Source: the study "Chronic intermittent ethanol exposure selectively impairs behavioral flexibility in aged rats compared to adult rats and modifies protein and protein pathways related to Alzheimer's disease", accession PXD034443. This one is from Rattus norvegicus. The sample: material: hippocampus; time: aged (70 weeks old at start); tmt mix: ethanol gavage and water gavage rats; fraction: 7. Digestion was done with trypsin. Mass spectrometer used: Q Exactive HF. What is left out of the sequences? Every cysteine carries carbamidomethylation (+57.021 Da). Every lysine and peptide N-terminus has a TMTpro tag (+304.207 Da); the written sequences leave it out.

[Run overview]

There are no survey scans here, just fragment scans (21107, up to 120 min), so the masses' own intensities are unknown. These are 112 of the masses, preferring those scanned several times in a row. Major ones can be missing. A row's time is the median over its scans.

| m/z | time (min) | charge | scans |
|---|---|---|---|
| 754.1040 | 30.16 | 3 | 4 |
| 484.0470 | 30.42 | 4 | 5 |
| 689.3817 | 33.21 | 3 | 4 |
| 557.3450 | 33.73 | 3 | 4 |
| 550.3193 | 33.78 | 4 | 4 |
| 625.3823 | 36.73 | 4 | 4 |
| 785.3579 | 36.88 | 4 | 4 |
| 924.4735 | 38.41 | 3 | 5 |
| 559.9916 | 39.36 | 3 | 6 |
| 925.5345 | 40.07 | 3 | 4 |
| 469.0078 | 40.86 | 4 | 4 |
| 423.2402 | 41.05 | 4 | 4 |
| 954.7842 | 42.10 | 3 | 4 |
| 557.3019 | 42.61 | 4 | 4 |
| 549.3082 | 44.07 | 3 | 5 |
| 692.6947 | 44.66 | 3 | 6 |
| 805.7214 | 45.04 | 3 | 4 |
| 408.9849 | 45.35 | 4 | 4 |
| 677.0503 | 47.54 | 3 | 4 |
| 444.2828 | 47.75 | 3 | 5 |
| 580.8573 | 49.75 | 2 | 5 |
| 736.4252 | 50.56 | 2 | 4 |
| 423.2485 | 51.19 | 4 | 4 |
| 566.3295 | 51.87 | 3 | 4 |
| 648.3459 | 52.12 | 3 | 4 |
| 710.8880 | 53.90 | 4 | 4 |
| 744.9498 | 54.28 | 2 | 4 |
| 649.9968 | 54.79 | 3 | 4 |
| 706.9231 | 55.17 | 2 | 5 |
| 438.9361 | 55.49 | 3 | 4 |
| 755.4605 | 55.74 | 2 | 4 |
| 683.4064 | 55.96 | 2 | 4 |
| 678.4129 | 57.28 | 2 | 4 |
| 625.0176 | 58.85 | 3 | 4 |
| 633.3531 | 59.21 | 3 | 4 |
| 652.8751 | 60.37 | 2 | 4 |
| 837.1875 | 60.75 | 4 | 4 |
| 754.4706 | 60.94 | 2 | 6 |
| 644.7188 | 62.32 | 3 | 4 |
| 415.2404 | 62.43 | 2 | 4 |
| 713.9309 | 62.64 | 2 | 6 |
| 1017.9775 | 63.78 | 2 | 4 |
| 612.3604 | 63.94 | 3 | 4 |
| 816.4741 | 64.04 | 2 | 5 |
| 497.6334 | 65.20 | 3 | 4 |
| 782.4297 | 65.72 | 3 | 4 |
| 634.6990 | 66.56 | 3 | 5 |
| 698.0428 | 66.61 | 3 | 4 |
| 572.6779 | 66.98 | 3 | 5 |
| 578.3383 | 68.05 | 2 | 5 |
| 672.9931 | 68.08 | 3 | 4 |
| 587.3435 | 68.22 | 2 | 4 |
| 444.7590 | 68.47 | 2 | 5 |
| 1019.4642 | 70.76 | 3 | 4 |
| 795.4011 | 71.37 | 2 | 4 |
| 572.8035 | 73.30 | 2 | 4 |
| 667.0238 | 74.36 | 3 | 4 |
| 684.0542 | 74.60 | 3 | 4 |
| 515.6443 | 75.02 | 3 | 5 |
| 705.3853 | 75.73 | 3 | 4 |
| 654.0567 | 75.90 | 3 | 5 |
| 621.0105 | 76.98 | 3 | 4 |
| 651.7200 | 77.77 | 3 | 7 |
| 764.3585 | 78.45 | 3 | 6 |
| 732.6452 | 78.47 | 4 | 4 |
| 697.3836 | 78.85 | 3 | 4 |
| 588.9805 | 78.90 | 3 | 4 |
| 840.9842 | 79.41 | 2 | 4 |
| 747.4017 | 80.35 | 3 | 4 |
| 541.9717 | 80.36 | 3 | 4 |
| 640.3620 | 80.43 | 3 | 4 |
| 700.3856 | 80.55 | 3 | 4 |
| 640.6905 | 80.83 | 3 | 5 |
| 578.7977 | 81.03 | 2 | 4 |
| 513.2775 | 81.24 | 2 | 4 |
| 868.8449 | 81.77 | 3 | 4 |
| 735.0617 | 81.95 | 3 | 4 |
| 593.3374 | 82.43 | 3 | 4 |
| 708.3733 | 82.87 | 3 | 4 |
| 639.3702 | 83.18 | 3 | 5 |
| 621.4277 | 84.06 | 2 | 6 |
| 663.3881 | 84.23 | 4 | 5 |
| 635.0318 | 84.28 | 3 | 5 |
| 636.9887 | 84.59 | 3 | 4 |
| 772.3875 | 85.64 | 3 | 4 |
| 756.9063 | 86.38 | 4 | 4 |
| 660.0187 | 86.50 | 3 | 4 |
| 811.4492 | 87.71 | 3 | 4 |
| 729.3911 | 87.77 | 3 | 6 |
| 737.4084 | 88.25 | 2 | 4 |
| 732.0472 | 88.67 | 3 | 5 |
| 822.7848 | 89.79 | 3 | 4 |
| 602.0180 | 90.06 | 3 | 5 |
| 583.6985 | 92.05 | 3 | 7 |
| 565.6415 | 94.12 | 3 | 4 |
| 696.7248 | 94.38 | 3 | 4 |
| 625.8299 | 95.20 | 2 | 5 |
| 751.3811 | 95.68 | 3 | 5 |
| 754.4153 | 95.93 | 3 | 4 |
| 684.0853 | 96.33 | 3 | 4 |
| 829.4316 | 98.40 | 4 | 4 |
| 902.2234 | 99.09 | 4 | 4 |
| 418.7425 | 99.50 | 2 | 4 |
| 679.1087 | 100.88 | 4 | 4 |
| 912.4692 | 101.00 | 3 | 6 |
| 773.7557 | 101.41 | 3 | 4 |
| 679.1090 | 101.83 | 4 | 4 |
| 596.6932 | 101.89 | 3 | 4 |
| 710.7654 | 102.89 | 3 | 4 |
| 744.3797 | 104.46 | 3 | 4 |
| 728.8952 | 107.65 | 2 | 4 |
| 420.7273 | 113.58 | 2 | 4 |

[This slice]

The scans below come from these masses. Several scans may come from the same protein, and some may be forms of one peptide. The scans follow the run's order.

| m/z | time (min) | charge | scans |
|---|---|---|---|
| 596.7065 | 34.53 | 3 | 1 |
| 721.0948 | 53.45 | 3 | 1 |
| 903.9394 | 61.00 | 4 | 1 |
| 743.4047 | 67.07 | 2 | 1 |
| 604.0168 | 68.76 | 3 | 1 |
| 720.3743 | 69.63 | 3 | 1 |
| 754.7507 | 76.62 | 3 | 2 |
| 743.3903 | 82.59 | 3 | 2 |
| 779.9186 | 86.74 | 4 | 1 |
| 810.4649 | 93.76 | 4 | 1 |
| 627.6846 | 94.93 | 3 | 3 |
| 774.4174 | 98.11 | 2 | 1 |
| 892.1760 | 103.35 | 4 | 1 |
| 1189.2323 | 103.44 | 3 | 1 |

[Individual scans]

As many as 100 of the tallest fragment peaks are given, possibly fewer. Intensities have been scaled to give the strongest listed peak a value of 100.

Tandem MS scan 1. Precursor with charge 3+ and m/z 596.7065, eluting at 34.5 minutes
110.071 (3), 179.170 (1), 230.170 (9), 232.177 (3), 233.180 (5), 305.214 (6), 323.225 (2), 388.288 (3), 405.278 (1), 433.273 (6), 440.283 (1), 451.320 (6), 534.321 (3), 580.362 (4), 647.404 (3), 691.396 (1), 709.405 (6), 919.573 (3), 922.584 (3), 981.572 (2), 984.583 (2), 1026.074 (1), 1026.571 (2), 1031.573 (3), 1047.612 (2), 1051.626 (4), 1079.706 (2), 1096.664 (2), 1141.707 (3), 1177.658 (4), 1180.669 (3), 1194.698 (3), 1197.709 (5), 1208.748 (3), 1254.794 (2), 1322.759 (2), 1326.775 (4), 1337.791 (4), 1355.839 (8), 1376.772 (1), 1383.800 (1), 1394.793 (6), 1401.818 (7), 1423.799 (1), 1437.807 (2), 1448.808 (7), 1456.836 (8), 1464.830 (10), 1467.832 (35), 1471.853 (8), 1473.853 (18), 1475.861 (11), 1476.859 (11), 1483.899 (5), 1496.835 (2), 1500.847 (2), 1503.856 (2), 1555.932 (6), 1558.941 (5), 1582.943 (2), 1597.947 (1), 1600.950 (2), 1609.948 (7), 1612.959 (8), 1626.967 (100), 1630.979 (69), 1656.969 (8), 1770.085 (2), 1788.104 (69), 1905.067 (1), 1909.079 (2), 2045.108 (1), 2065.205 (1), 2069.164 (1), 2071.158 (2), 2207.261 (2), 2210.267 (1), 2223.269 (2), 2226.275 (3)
Annotated peaks:
y1 +K	451.320
y2 +E	580.362
y3 +E	709.405
y4 +K	1141.707
y5 +L	1254.794
y6 +T	1355.839
b1 +Q	433.273
b2 +T	534.321
b3 +L	647.404
b4 +K	1079.706
b5 +E	1208.748
b6 +E	1337.791
y3-H2O	691.396
a1	405.278
precursor	1788.104
cleaved tag	305.214
Candidate: QTLKEEK
How sure: high, 90%
Competing matches: none found

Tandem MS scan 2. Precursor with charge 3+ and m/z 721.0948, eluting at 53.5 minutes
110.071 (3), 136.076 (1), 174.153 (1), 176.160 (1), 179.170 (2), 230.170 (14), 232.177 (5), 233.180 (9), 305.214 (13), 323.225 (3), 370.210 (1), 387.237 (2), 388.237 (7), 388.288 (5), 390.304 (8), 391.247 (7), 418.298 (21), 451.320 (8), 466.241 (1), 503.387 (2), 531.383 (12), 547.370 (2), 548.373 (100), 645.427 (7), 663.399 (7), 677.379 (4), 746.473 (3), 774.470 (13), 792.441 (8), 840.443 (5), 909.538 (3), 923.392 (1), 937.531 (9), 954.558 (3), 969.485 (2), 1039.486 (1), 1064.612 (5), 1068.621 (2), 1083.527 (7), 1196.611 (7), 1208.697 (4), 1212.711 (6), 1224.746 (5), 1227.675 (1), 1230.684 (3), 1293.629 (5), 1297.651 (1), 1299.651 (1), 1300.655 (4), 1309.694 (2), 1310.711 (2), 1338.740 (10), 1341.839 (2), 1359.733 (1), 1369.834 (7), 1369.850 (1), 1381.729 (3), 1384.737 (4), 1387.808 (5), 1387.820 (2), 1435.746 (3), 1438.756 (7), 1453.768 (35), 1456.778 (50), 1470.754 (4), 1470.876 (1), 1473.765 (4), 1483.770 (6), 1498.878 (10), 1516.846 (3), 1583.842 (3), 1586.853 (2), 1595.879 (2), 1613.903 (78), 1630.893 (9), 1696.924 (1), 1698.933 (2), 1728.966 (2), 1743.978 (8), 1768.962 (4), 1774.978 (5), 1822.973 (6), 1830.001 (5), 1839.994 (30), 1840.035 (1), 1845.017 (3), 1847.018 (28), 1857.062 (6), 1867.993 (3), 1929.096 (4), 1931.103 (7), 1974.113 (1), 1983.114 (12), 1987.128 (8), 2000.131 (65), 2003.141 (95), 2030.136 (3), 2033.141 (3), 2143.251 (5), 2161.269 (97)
Annotated peaks:
y1 +K	451.320
y2 +P	548.373
y3 +D	663.399
y4 +E	792.441
y5 +K	1224.746
y6 +Y	1387.808
y7 +E	1516.846
y8 +N	1630.893
y9 +I	1743.978
b1 +L	418.298
b2 +I	531.383
b3 +N	645.427
b4 +E	774.470
b5 +Y	937.531
b6 +K	1369.834
b7 +E	1498.878
b8 +D	1613.903
b8-H2O	1595.879
a1	390.304
a2	503.387
a4	746.473
a5	909.538
a6	1341.839
a7	1470.876
precursor	2161.269
int KED	677.379
int YKED	840.443
Imm-Y	136.076
cleaved tag	305.214
Candidate: LINEYKEDPK
How sure: very high, 99%
Competing matches: none found

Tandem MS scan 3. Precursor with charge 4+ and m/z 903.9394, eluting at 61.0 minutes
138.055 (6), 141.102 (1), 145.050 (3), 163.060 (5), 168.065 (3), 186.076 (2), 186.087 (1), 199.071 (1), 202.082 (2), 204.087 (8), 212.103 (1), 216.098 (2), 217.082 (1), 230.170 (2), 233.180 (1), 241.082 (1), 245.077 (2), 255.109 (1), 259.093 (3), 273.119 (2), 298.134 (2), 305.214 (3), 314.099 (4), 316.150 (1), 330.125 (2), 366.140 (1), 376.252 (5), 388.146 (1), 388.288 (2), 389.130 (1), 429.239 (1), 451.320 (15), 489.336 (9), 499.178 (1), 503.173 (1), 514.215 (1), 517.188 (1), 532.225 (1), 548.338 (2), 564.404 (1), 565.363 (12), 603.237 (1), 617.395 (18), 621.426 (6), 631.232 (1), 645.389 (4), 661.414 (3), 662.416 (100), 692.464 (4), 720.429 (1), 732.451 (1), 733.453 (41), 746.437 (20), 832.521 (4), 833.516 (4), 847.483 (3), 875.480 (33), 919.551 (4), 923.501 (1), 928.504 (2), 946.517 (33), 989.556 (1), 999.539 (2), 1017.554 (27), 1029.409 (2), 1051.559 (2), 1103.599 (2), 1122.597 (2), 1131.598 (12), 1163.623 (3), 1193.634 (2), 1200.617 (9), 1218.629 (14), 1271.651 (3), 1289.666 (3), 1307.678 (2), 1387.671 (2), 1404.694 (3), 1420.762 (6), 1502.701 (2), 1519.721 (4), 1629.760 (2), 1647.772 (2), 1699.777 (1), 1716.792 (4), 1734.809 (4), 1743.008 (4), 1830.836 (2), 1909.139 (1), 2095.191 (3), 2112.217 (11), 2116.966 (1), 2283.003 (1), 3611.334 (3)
Annotated peaks:
y1 +K	451.320
y2 +N	565.363
y3 +P	662.416
y4 +A	733.453
y5 +V	832.521
y6 +S	919.551
y8 +DE	1163.623
b1 +A	376.252
b2 +L	489.336
b3 +Q	617.395
b4 +E	746.437
b5 +E	875.480
b6 +A	946.517
b7 +A	1017.554
b8 +N	1131.598
b9 +S	1218.629
b10 +A	1289.666
b11 +D	1404.694
b12 +D	1519.721
b13 +Q	1647.772
b14 +S	1734.809
y2-NH3	548.338
y3-NH3	645.389
b6-H2O	928.504
b7-H2O	999.539
b9-H2O	1200.617
b10-H2O	1271.651
b11-NH3	1387.671
b12-NH3	1502.701
b13-H2O	1629.760
b14-H2O	1716.792
b16-H2O	1830.836
b19-H2O	2116.966
a5	847.483
a7	989.556
a8	1103.599
int AN	186.087
int TD-H2O	199.071
int NS	202.082
int PN	212.103
int QS	216.098
int TD	217.082
int EE-H2O	241.082
int DE	245.077
int ANS-H2O	255.109
int EE	259.093
int ANS	273.119
int DSL	316.150
int NSAD	388.146
int SADD	389.130
cleaved tag	305.214
Candidate: ALQEEAANSADDQSGGANTDSLDESVAPNK
How sure: very high, 99%
Competing matches: none found

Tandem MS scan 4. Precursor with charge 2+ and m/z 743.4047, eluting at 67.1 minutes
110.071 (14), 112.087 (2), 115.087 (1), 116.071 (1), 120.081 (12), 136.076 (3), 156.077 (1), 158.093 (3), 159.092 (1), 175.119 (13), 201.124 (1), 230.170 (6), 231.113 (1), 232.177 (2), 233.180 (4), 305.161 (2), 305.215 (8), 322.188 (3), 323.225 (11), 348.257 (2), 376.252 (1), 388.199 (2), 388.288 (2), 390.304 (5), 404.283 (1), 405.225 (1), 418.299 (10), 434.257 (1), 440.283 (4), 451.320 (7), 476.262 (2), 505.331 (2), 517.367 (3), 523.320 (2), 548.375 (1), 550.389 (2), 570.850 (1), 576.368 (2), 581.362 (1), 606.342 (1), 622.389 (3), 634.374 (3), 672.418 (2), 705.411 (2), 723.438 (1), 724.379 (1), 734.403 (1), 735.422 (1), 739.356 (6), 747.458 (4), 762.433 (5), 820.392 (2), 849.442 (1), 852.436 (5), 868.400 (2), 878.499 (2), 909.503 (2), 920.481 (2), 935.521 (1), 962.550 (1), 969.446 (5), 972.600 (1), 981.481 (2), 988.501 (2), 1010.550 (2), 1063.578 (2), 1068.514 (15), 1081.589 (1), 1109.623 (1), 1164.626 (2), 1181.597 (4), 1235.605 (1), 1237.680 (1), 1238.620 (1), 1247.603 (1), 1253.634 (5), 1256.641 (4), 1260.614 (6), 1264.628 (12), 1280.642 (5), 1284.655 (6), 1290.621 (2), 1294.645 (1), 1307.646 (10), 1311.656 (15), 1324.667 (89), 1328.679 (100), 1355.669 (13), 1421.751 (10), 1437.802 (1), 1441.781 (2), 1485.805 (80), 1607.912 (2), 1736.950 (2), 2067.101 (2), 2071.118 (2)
Annotated peaks:
y1 +R	175.119
y2 +F	322.188
y6	739.356
y7 +E	868.400
y8 +T	969.446
y9 +V	1068.514
b1 +L	418.299
b2 +V	517.367
b4 +TE	747.458
b5 +M	878.499
b6 +G	935.521
b7 +Q	1063.578
b8 +T	1164.626
y1-NH3	158.093
y2-NH3	305.161
y3-H2O	405.225
a1	390.304
precursor-H2O²⁺	734.403
precursor	1485.805
Imm-R-NH3	112.087
Imm-F	120.081
cleaved tag	305.215
Candidate: LVTEMGQTFR
How sure: very high, 99%
Competing matches: none found

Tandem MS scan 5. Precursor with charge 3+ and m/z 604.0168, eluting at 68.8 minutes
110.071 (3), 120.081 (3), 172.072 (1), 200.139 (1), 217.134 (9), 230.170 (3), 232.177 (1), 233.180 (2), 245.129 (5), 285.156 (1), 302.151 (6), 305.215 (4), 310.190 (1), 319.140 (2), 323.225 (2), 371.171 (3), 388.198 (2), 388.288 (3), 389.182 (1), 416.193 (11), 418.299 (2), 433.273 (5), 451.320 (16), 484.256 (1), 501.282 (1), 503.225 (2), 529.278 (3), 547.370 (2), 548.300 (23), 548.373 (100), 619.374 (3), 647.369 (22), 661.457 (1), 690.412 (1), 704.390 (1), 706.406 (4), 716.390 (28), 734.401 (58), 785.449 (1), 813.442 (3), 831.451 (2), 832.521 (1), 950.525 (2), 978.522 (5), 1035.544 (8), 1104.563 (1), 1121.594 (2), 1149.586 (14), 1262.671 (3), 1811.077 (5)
Annotated peaks:
y1 +K	451.320
y2 +P	548.373
y3 +I	661.457
y5 +GN	832.521
b1 +Q	433.273
b2 +D	548.300
b3 +V	647.369
b4 +S	734.401
b5 +P	831.451
b6 +F	978.522
b7 +G	1035.544
b8 +N	1149.586
b9 +I	1262.671
b4-H2O	716.390
b5-H2O	813.442
a3	619.374
a4	706.406
a6	950.525
a8	1121.594
int GN	172.072
int PF-CO	217.134
int PF	245.129
int GNI	285.156
int PFG	302.151
int FGN	319.140
int SPFG	389.182
int PFGN	416.193
int PFGNI	529.278
Imm-F	120.081
cleaved tag	305.215
Candidate: QDVSPFGNIPK
How sure: very high, 99%
Competing matches: none found

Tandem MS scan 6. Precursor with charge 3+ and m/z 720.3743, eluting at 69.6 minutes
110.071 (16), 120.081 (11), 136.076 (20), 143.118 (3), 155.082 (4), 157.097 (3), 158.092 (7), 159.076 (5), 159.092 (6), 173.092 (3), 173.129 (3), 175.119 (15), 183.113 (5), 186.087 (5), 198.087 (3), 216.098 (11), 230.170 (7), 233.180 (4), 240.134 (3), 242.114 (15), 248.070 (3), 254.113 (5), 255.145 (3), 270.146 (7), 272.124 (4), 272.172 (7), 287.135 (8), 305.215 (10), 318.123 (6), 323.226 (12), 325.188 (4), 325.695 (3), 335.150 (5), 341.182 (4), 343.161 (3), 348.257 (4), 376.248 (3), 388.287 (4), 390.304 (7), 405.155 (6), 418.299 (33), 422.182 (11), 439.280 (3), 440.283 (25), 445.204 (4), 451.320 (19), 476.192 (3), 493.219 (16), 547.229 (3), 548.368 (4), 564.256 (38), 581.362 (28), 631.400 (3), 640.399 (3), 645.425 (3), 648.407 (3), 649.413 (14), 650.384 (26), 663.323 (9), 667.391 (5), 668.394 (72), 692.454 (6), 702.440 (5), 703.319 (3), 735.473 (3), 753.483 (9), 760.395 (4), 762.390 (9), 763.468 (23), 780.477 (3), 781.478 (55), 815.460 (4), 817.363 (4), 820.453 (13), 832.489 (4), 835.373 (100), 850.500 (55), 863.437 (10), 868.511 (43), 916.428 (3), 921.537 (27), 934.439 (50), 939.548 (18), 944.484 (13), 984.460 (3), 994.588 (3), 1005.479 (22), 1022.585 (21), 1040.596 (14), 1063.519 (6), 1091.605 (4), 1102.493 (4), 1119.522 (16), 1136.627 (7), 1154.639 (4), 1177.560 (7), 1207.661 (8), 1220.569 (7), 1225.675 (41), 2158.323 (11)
Annotated peaks:
y1 +R	175.119
y2 +C	335.150
y3 +S	422.182
y4 +A	493.219
y5 +A	564.256
y6 +V	663.323
y8 +DG	835.373
y9 +V	934.439
y10 +A	1005.479
y11 +N	1119.522
y12 +T	1220.569
b1 +I	418.299
b2 +Y	581.362
b3 +S	668.394
b4 +I	781.478
b5 +S	868.511
b6 +A	939.548
b7 +T	1040.596
b8 +N	1154.639
b9 +A	1225.675
y1-NH3	158.092
y2-NH3	318.123
y3-NH3	405.155
y4-NH3	476.192
y5-NH3	547.229
y7-NH3	703.319
y8-H2O	817.363
y9-H2O	916.428
y11-NH3	1102.493
b3-H2O	650.384
b4-H2O	763.468
b5-H2O	850.500
b6-H2O	921.537
b7-H2O	1022.585
b8-H2O	1136.627
b9-H2O	1207.661
a1	390.304
a3	640.399
a4	753.483
int AT-H2O	155.082
int GV	157.097
int SA	159.076
int AT	173.092
int NA	186.087
int TN-H2O	198.087
int TN	216.098
int SC	248.070
int VDG	272.124
int ATN	287.135
int AVDG	343.161
Imm-Y	136.076
cleaved tag	305.215
Candidate: IYSISATNAVDGVAASCR
How sure: very high, 99%
Competing matches: none found

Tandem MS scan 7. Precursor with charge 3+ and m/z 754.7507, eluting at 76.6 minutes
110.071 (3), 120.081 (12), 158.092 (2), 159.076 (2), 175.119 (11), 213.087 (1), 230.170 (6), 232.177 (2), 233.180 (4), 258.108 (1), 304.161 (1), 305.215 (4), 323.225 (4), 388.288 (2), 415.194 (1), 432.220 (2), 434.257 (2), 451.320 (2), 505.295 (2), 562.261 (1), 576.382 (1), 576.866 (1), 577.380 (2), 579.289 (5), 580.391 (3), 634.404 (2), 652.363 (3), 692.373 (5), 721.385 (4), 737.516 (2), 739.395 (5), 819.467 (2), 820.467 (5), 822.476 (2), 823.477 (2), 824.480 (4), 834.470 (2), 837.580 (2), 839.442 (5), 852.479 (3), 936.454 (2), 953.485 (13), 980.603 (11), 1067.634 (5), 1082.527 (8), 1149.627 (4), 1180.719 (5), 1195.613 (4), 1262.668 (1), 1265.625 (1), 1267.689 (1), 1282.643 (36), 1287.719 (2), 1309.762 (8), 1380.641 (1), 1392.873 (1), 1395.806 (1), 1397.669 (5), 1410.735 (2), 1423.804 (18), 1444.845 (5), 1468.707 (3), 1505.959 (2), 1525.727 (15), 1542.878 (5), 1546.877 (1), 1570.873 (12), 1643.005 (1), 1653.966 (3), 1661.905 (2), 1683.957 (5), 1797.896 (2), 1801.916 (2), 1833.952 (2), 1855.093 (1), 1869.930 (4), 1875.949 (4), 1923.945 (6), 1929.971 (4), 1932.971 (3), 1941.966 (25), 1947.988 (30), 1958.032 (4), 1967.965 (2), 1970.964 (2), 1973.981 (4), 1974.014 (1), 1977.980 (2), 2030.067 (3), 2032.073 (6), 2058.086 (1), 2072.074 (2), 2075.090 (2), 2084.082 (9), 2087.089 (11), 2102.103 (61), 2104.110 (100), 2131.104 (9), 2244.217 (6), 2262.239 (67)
Annotated peaks:
y1 +R	175.119
y2 +E	304.161
y3 +Q	432.220
y4 +F	579.289
y5 +L	692.373
y6 +F	839.442
y7 +N	953.485
y8 +E	1082.527
y9 +L	1195.613
y10 +S	1282.643
y11 +D	1397.669
y12 +A	1468.707
y13 +G	1525.727
b1 +K	737.516
b4 +GAD	980.603
b5 +S	1067.634
b6 +L	1180.719
b7 +E	1309.762
b8 +N	1423.804
b9 +F	1570.873
b10 +L	1683.957
y1-NH3	158.092
y3-NH3	415.194
y4-NH3	562.261
y7-NH3	936.454
y10-NH3	1265.625
y11-NH3	1380.641
a3	837.580
a8	1395.806
a9	1542.878
precursor	2262.239
Imm-F	120.081
cleaved tag	305.215
Candidate: KGADSLENFLFQER
How sure: very high, 99%
Competing matches: none found

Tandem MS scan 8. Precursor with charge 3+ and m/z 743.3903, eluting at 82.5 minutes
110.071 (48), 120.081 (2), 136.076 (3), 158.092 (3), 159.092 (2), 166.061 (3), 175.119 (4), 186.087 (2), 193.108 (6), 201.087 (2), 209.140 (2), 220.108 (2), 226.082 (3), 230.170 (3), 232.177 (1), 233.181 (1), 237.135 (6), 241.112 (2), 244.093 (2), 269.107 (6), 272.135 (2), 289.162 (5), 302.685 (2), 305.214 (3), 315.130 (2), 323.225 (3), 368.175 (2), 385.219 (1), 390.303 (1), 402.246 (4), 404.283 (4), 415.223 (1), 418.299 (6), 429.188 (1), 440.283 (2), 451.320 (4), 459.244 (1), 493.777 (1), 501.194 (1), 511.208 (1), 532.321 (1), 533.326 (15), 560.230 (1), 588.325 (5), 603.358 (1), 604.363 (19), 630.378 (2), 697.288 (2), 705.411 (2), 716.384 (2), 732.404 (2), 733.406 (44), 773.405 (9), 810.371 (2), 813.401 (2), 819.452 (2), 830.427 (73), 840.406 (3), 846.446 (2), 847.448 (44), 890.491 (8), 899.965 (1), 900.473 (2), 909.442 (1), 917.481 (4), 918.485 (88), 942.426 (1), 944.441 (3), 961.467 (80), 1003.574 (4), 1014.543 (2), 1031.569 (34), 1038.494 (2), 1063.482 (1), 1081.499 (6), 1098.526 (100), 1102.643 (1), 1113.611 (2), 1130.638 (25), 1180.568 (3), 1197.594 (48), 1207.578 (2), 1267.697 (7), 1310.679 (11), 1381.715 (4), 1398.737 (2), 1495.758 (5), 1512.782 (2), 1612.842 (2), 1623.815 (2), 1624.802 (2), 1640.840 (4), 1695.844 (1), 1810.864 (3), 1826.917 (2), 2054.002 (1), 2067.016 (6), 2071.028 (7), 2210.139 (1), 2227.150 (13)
Annotated peaks:
y1 +R	175.119
y3 +GG	289.162
y4 +L	402.246
y5 +W	588.325
y6 +Q	716.384
y7 +G	773.405
y8 +G	830.427
y9 +M	961.467
y10 +H	1098.526
y11 +V	1197.594
y12 +I	1310.679
y13 +A	1381.715
y14 +N	1495.758
y15 +E	1624.802
y16 +A	1695.844
y17 +D	1810.864
b1 +L	418.299
b2 +D	533.326
b3 +A	604.363
b4 +E	733.406
b5 +N	847.448
b6 +A	918.485
b7 +I	1031.569
b8 +V	1130.638
b9 +H	1267.697
b10 +M	1398.737
b12 +GG	1512.782
b13 +Q	1640.840
b14 +W	1826.917
y1-NH3	158.092
y3-NH3	272.135
y4-NH3	385.219
y8-NH3	813.401
y9-NH3	944.441
y10-NH3	1081.499
y11-NH3	1180.568
b6-H2O	900.473
b7-NH3	1014.543
b8-NH3	1113.611
b13-NH3	1623.815
a1	390.303
a4	705.411
a5	819.452
a6	890.491
a7	1003.574
a8	1102.643
a13	1612.842
int NA	186.087
int AE	201.087
int VH-CO	209.140
int EN-H2O	226.082
int VH	237.135
int HM-CO	241.112
int EN	244.093
int HM	269.107
int AEN	315.130
int VHM	368.175
int GGQW	429.188
Imm-H	110.071
Imm-W	159.092
cleaved tag	305.214
Candidate: LDAENAIVHMGGQWLGGR
How sure: very high, 99%
Competing matches: none found

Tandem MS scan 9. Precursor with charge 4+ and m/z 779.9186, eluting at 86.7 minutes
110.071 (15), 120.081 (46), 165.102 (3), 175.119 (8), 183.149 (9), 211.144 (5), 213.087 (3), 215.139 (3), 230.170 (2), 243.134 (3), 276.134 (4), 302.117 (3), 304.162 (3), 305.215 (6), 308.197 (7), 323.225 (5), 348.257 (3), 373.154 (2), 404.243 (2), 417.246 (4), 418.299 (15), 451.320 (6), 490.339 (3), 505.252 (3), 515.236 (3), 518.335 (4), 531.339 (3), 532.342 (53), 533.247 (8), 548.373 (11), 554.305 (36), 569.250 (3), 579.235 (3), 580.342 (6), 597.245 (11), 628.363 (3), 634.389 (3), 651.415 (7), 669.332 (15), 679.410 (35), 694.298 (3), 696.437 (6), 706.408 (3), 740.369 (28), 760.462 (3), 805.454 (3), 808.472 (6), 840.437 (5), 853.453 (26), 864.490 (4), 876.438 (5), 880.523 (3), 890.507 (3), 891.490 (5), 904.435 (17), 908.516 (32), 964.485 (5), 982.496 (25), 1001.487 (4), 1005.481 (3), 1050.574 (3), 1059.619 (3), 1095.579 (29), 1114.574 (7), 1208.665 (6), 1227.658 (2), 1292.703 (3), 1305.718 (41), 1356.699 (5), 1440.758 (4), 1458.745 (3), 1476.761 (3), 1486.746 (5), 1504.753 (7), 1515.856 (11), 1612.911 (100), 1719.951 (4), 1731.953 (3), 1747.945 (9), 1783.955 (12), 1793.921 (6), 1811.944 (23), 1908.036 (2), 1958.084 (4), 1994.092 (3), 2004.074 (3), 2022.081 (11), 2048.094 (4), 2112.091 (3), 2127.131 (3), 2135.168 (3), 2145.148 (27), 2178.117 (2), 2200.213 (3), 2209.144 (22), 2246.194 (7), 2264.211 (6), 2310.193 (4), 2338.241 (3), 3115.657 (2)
Annotated peaks:
y1 +R	175.119
y2 +E	304.162
y3 +I	417.246
y4 +H	554.305
y5 +D	669.332
y6 +A	740.369
y7 +L	853.453
y8 +E	982.496
y9 +L	1095.579
y10 +I	1208.665
y11 +P	1305.718
y13 +PI	1515.856
y14 +P	1612.911
y17 +ASH	1908.036
y19 +GM(ox)	2112.091
y20 +P	2209.144
y21 +T	2310.193
b1 +L	418.299
b2 +N	532.342
b3 +F	679.410
b5 +QT	908.516
b11	1504.753
b14 +PPI	1811.944
b16 +PI	2022.081
b17 +L	2135.168
b18 +E	2264.211
y8-H2O	964.485
y15-H2O	1731.953
y19-CH4SO	2048.094
y20-CH4SO	2145.148
b5-H2O	890.507
b5-NH3	891.490
b11-CH4SO	1440.758
b11-H2O	1486.746
b14-CH4SO	1747.945
b14-H2O	1793.921
b16-CH4SO	1958.084
b16-H2O	2004.074
b18-CH4SO	2200.213
b18-H2O	2246.194
a3	651.415
a5	880.523
a11	1476.761
a14	1783.955
a16	1994.092
int PI-CO	183.149
int PI	211.144
int LE-CO	215.139
int LE	243.134
int FQ	276.134
int PGM(ox)	302.117
int PPI	308.197
int PGM(ox)A	373.154
int PPIPI	518.335
int PGM(ox)ASH	597.245
Imm-H	110.071
Imm-F	120.081
cleaved tag	305.215
Candidate: LNFQTPGM(ox)ASHPPIPILELADHIER
How sure: very high, 99%
Competing matches: none found

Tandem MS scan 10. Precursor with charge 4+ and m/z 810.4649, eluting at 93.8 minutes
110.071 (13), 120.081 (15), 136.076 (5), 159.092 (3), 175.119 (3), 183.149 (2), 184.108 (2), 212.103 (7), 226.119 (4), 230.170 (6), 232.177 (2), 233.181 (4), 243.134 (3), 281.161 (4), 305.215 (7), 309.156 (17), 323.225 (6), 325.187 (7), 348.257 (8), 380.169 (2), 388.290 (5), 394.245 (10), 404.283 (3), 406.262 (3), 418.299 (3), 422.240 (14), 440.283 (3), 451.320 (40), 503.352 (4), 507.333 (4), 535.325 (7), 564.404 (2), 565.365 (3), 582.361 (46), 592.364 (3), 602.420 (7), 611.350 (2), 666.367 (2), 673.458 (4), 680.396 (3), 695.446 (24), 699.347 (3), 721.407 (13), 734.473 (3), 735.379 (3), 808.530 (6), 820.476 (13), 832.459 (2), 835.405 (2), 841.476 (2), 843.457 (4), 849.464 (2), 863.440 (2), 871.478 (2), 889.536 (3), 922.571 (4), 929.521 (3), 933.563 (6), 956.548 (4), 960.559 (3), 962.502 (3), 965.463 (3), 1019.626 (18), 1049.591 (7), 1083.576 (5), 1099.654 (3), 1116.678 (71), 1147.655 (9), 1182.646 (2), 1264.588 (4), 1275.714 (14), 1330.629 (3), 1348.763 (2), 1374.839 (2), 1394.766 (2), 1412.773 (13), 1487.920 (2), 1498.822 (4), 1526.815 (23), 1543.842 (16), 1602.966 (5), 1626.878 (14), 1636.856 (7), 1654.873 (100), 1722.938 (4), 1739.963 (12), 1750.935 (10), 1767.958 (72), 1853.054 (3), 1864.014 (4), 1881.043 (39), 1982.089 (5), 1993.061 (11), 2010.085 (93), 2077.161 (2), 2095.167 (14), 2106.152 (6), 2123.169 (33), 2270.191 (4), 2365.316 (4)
Annotated peaks:
y1 +K	451.320
y2 +M	582.361
y3 +L	695.446
y4 +L	808.530
y5 +N	922.571
y6 +P	1019.626
y7 +P	1116.678
b1 +T	406.262
b3 +SV	592.364
b4 +E	721.407
b5 +V	820.476
b6 +L	933.563
b8 +DV	1147.655
b9 +Q	1275.714
b10 +H	1412.773
b11 +N	1526.815
b12 +Q	1654.873
b13 +I	1767.958
b14 +I	1881.043
b15 +E	2010.085
b16 +L	2123.169
b22²⁺	1394.766
y7-NH3	1099.654
b12-H2O	1636.856
b13-NH3	1750.935
b14-NH3	1864.014
b15-NH3	1993.061
b16-NH3	2106.152
a11	1498.822
a12	1626.878
a13	1739.963
a14	1853.054
a15	1982.089
a16	2095.167
int PN-CO	184.108
int PN	212.103
int IE	243.134
int PPN	309.156
int PNL	325.187
int QHN	380.169
int LPPN	422.240
int PPNLL	535.325
int PPNLLM	666.367
Imm-H	110.071
cleaved tag	305.215
Candidate: TSVEVLDVQHNQIIELPPNLLMK
How sure: very high, 99%
Competing matches: none found

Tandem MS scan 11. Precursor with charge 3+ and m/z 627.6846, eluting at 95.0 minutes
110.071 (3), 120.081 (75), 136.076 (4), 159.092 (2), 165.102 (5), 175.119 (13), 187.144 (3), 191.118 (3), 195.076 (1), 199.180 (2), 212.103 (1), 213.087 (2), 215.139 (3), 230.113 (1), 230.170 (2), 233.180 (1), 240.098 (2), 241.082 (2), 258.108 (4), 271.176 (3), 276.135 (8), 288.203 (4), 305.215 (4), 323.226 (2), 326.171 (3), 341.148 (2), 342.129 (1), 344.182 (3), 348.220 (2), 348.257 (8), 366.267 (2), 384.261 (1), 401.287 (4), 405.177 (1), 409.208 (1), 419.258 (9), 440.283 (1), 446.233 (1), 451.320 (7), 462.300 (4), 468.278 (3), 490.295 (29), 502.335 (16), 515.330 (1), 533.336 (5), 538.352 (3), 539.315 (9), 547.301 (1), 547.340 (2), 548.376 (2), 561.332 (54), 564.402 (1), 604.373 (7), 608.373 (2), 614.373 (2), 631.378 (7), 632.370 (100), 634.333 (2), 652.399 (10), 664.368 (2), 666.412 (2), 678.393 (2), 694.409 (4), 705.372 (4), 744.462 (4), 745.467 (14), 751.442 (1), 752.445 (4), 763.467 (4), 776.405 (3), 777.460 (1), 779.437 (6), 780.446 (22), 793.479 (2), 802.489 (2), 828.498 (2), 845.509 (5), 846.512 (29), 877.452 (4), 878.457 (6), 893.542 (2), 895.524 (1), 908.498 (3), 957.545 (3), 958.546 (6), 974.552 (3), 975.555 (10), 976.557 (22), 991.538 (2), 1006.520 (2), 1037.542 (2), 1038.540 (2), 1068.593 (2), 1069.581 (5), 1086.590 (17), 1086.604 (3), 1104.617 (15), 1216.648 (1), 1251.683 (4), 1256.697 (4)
Annotated peaks:
y1 +R	175.119
y2 +I	288.203
y3 +L	401.287
y4 +T	502.335
y5 +E	631.378
y6 +L	744.462
y7 +T	845.509
y8 +E	974.552
b1 +N	419.258
b2 +A	490.295
b3 +A	561.332
b4 +A	632.370
b5 +F	779.437
y2-NH3	271.176
y3-NH3	384.261
a2	462.300
a3	533.336
a4	604.373
a5	751.442
int TL-CO	187.144
int TL	215.139
int QE-CO	230.113
int QE-H2O	240.098
int QE	258.108
int FQ	276.135
int ETL-H2O	326.171
int ETL	344.182
int FQE	405.177
Imm-F	120.081
cleaved tag	305.215
Candidate: NAAAFQETLETLIR
How sure: very high, 99%
Competing matches: none found

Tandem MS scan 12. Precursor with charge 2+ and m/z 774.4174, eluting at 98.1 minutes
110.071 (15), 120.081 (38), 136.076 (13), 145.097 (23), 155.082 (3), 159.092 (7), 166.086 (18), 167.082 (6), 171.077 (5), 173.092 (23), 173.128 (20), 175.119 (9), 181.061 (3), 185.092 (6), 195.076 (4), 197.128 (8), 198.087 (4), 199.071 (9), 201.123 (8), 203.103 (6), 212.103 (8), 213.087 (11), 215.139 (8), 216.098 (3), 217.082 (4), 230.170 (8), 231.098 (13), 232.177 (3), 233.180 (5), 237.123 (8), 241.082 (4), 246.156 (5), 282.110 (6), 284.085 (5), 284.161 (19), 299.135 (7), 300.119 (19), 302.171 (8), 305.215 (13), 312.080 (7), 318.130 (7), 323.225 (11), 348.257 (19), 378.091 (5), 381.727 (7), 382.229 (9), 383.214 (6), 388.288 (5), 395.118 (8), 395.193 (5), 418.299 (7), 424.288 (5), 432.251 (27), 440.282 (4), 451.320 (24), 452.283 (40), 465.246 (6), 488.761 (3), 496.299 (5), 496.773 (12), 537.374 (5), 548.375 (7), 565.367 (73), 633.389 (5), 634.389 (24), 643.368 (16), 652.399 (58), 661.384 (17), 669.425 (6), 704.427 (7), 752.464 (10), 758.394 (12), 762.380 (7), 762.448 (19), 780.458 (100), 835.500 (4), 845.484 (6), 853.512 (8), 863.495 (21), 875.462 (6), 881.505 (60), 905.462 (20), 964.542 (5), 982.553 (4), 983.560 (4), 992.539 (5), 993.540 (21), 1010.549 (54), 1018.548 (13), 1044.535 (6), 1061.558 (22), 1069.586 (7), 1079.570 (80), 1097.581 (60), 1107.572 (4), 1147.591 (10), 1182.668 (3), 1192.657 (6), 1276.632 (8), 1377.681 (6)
Annotated peaks:
y1 +F	166.086
y2 +A	237.123
b1 +F	452.283
b2 +L	565.367
b3 +S	652.399
b4 +Q	780.458
b5 +T	881.505
b6 +E	1010.549
b7 +S	1097.581
b3-H2O	634.389
b4-H2O	762.448
b5-H2O	863.495
b6-H2O	992.539
b7-H2O	1079.570
b8-H2O	1192.657
a1	424.288
a2	537.374
a4	752.464
a5	853.512
a6	982.553
a7	1069.586
int TA-CO	145.097
int TA-H2O	155.082
int TA	173.092
int LS-CO	173.128
int IT-H2O	197.128
int SQ-H2O	198.087
int ES-H2O	199.071
int LS	201.123
int TE-CO	203.103
int TE-H2O	213.087
int IT	215.139
int SQ	216.098
int ES	217.082
int TE	231.098
int SIT-H2O	284.161
int TES-H2O	300.119
int SIT	302.171
int TES	318.130
Imm-F	120.081
cleaved tag	305.215
a6 M+1	983.560
Candidate: FLSQTESITAF
How sure: very high, 99%
Competing matches: none found

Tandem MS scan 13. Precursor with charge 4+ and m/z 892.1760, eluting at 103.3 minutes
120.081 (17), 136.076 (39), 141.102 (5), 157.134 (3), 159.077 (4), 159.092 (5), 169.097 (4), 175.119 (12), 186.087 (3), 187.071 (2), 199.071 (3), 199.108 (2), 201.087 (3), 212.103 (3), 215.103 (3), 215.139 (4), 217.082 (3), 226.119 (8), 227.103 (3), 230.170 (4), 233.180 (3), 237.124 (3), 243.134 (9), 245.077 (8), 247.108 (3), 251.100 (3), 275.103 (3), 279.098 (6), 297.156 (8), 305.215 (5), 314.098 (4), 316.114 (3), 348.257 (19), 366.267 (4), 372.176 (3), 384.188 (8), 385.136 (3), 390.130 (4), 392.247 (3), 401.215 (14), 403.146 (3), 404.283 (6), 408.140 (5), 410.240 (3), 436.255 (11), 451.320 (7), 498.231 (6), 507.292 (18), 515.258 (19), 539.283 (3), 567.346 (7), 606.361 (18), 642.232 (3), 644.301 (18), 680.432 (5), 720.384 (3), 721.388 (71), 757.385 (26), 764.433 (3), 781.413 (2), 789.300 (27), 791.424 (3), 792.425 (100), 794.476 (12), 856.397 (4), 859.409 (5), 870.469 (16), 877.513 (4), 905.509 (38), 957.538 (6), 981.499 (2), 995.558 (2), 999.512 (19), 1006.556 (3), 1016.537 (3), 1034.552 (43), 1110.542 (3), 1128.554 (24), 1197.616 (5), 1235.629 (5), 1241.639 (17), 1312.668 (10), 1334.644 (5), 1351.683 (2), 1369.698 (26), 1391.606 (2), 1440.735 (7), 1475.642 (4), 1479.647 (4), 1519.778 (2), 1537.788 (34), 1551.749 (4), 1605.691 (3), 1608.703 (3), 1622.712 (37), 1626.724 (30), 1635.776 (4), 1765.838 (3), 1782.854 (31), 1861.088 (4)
Annotated peaks:
y1 +R	175.119
y3 +PE	401.215
y4 +N	515.258
y5 +E	644.301
y6 +L	757.385
y7 +I	870.469
y8 +E	999.512
y9 +E	1128.554
y10 +L	1241.639
y11 +A	1312.668
y12 +G	1369.698
y13 +A	1440.735
y14 +P	1537.788
b1 +M	436.255
b2 +A	507.292
b3 +V	606.361
b4 +D	721.388
b5 +A	792.425
b6 +L	905.509
b7 +E	1034.552
b8 +Y	1197.616
y3-NH3	384.188
y4-NH3	498.231
y8-H2O	981.499
y9-H2O	1110.542
y12-H2O	1351.683
y14-H2O	1519.778
b7-H2O	1016.537
a5	764.433
a6	877.513
a7	1006.556
int PA-CO	141.102
int SA	159.077
int PA	169.097
int AN	186.087
int DA	187.071
int ES-H2O	199.071
int PE-CO	199.108
int AE	201.087
int NP	212.103
int VD	215.103
int LE-CO	215.139
int ES	217.082
int PAG	226.119
int PE	227.103
int LE	243.134
int DE	245.077
int YD	279.098
int PAGA	297.156
int AED	316.114
int LEE	372.176
int EYD-H2O	390.130
int DESA	403.146
int EYD	408.140
int PAGAL	410.240
int PAGALE	539.283
Imm-Y	136.076
cleaved tag	305.215
Candidate: MAVDALEYDESAEDANPAGALEEILENPER
How sure: very high, 99%
Competing matches: none found

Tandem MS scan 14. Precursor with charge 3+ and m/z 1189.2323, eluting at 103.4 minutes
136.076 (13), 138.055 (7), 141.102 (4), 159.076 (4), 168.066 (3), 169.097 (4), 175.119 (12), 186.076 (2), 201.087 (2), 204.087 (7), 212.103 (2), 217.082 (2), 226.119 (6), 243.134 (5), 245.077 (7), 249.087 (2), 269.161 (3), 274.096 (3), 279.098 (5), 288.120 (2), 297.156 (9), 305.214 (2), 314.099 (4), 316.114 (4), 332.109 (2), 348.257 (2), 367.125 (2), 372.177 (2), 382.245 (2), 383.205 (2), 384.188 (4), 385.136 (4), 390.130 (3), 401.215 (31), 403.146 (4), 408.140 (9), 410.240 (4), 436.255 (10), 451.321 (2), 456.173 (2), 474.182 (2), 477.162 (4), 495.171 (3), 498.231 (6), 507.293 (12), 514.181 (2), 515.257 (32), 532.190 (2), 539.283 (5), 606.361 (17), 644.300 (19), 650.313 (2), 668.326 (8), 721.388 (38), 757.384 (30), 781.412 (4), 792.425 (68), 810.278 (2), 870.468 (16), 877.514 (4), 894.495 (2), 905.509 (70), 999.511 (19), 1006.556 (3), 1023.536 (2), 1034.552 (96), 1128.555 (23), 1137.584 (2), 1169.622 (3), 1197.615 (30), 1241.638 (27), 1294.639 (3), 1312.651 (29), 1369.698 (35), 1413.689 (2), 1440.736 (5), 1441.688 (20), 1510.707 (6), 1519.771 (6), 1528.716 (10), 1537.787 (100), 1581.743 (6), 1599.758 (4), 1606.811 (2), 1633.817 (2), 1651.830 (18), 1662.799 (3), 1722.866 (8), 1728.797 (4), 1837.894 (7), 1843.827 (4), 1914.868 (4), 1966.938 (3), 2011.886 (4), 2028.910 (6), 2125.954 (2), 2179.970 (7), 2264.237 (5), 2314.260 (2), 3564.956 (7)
The same neutral mass as scan 13, at another charge and at about the same time. Shared peaks include scan 13's y6, y7, y8, y9, y10, y12, y13 and y14.
Annotated peaks:
y1 +R	175.119
y3 +PE	401.215
y4 +N	515.257
y5 +E	644.300
y6 +L	757.384
y7 +I	870.468
y8 +E	999.511
y9 +E	1128.555
y10 +L	1241.638
y12 +GA	1369.698
y13 +A	1440.736
y14 +P	1537.787
y15 +N	1651.830
y16 +A	1722.866
y17 +D	1837.894
y18 +E	1966.938
b1 +M	436.255
b2 +A	507.293
b3 +V	606.361
b4 +D	721.388
b5 +A	792.425
b6 +L	905.509
b7 +E	1034.552
b8 +Y	1197.615
b9 +D	1312.651
b10 +E	1441.688
b11 +S	1528.716
b12 +A	1599.758
b13 +E	1728.797
b14 +D	1843.827
b15 +A	1914.868
b16 +N	2028.910
b17 +P	2125.954
y3-H2O	383.205
y3-NH3	384.188
y4-NH3	498.231
y14-H2O	1519.771
y15-H2O	1633.817
b9-H2O	1294.639
b11-H2O	1510.707
b12-H2O	1581.743
b16-NH3	2011.886
b18-NH3	2179.970
a6	877.514
a7	1006.556
a8	1169.622
a10	1413.689
int PA-CO	141.102
int SA	159.076
int PA	169.097
int AE	201.087
int NP	212.103
int ES	217.082
int PAG	226.119
int LE	243.134
int DE	245.077
int YD	279.098
int ESA	288.120
int PAGA	297.156
int DES-H2O	314.099
int AED	316.114
int DES	332.109
int LEE	372.177
int EYD-H2O	390.130
int DESA	403.146
int EYD	408.140
int PAGAL	410.240
int YDES	495.171
int PAGALE	539.283
Imm-Y	136.076
cleaved tag	305.214
Candidate: MAVDALEYDESAEDANPAGALEEILENPER
How sure: very high, 99%
Competing matches: none found

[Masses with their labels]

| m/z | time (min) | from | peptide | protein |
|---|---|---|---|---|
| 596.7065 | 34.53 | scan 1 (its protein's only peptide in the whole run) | QTLKEEK | Sfr1 (rests on one peptide) |
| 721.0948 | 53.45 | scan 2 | LINEYKEDPK | Ecpas |
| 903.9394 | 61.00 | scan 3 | ALQEEAANSADDQSGGANTDSLDESVAPNK | Adar |
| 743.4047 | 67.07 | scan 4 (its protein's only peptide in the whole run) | LVTEMGQTFR | Cyp4f5 (rests on one peptide) |
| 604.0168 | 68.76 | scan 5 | QDVSPFGNIPK | Gpc5 |
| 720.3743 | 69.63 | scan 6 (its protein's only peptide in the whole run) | IYSISATNAVDGVAASCR | Elapor2 (rests on one peptide) |
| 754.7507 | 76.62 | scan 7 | KGADSLENFLFQER | Ddx3y |
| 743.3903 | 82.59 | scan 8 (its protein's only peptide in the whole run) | LDAENAIVHMGGQWLGGR | Tial1 (rests on one peptide) |
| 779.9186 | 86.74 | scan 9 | LNFQTPGM(ox)ASHPPIPILELADHIER | Ptprd |
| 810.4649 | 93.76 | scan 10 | TSVEVLDVQHNQIIELPPNLLMK | Phlpp1 |
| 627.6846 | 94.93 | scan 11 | NAAAFQETLETLIR | Gpc5 |
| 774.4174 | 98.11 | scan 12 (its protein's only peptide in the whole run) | FLSQTESITAF | Dcc (rests on one peptide) |
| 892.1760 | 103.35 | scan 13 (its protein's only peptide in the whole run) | MAVDALEYDESAEDANPAGALEEILENPER | Supt6h (rests on one peptide) |
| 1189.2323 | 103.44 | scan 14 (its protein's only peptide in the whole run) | MAVDALEYDESAEDANPAGALEEILENPER | Supt6h (rests on one peptide) |

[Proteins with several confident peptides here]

- Scans 5 and 11: 2 peptides of Glypican 5 (Gpc5, A0ABK0LRH5). These scans cover residues 176-189 and 272-282 of its 645 residues.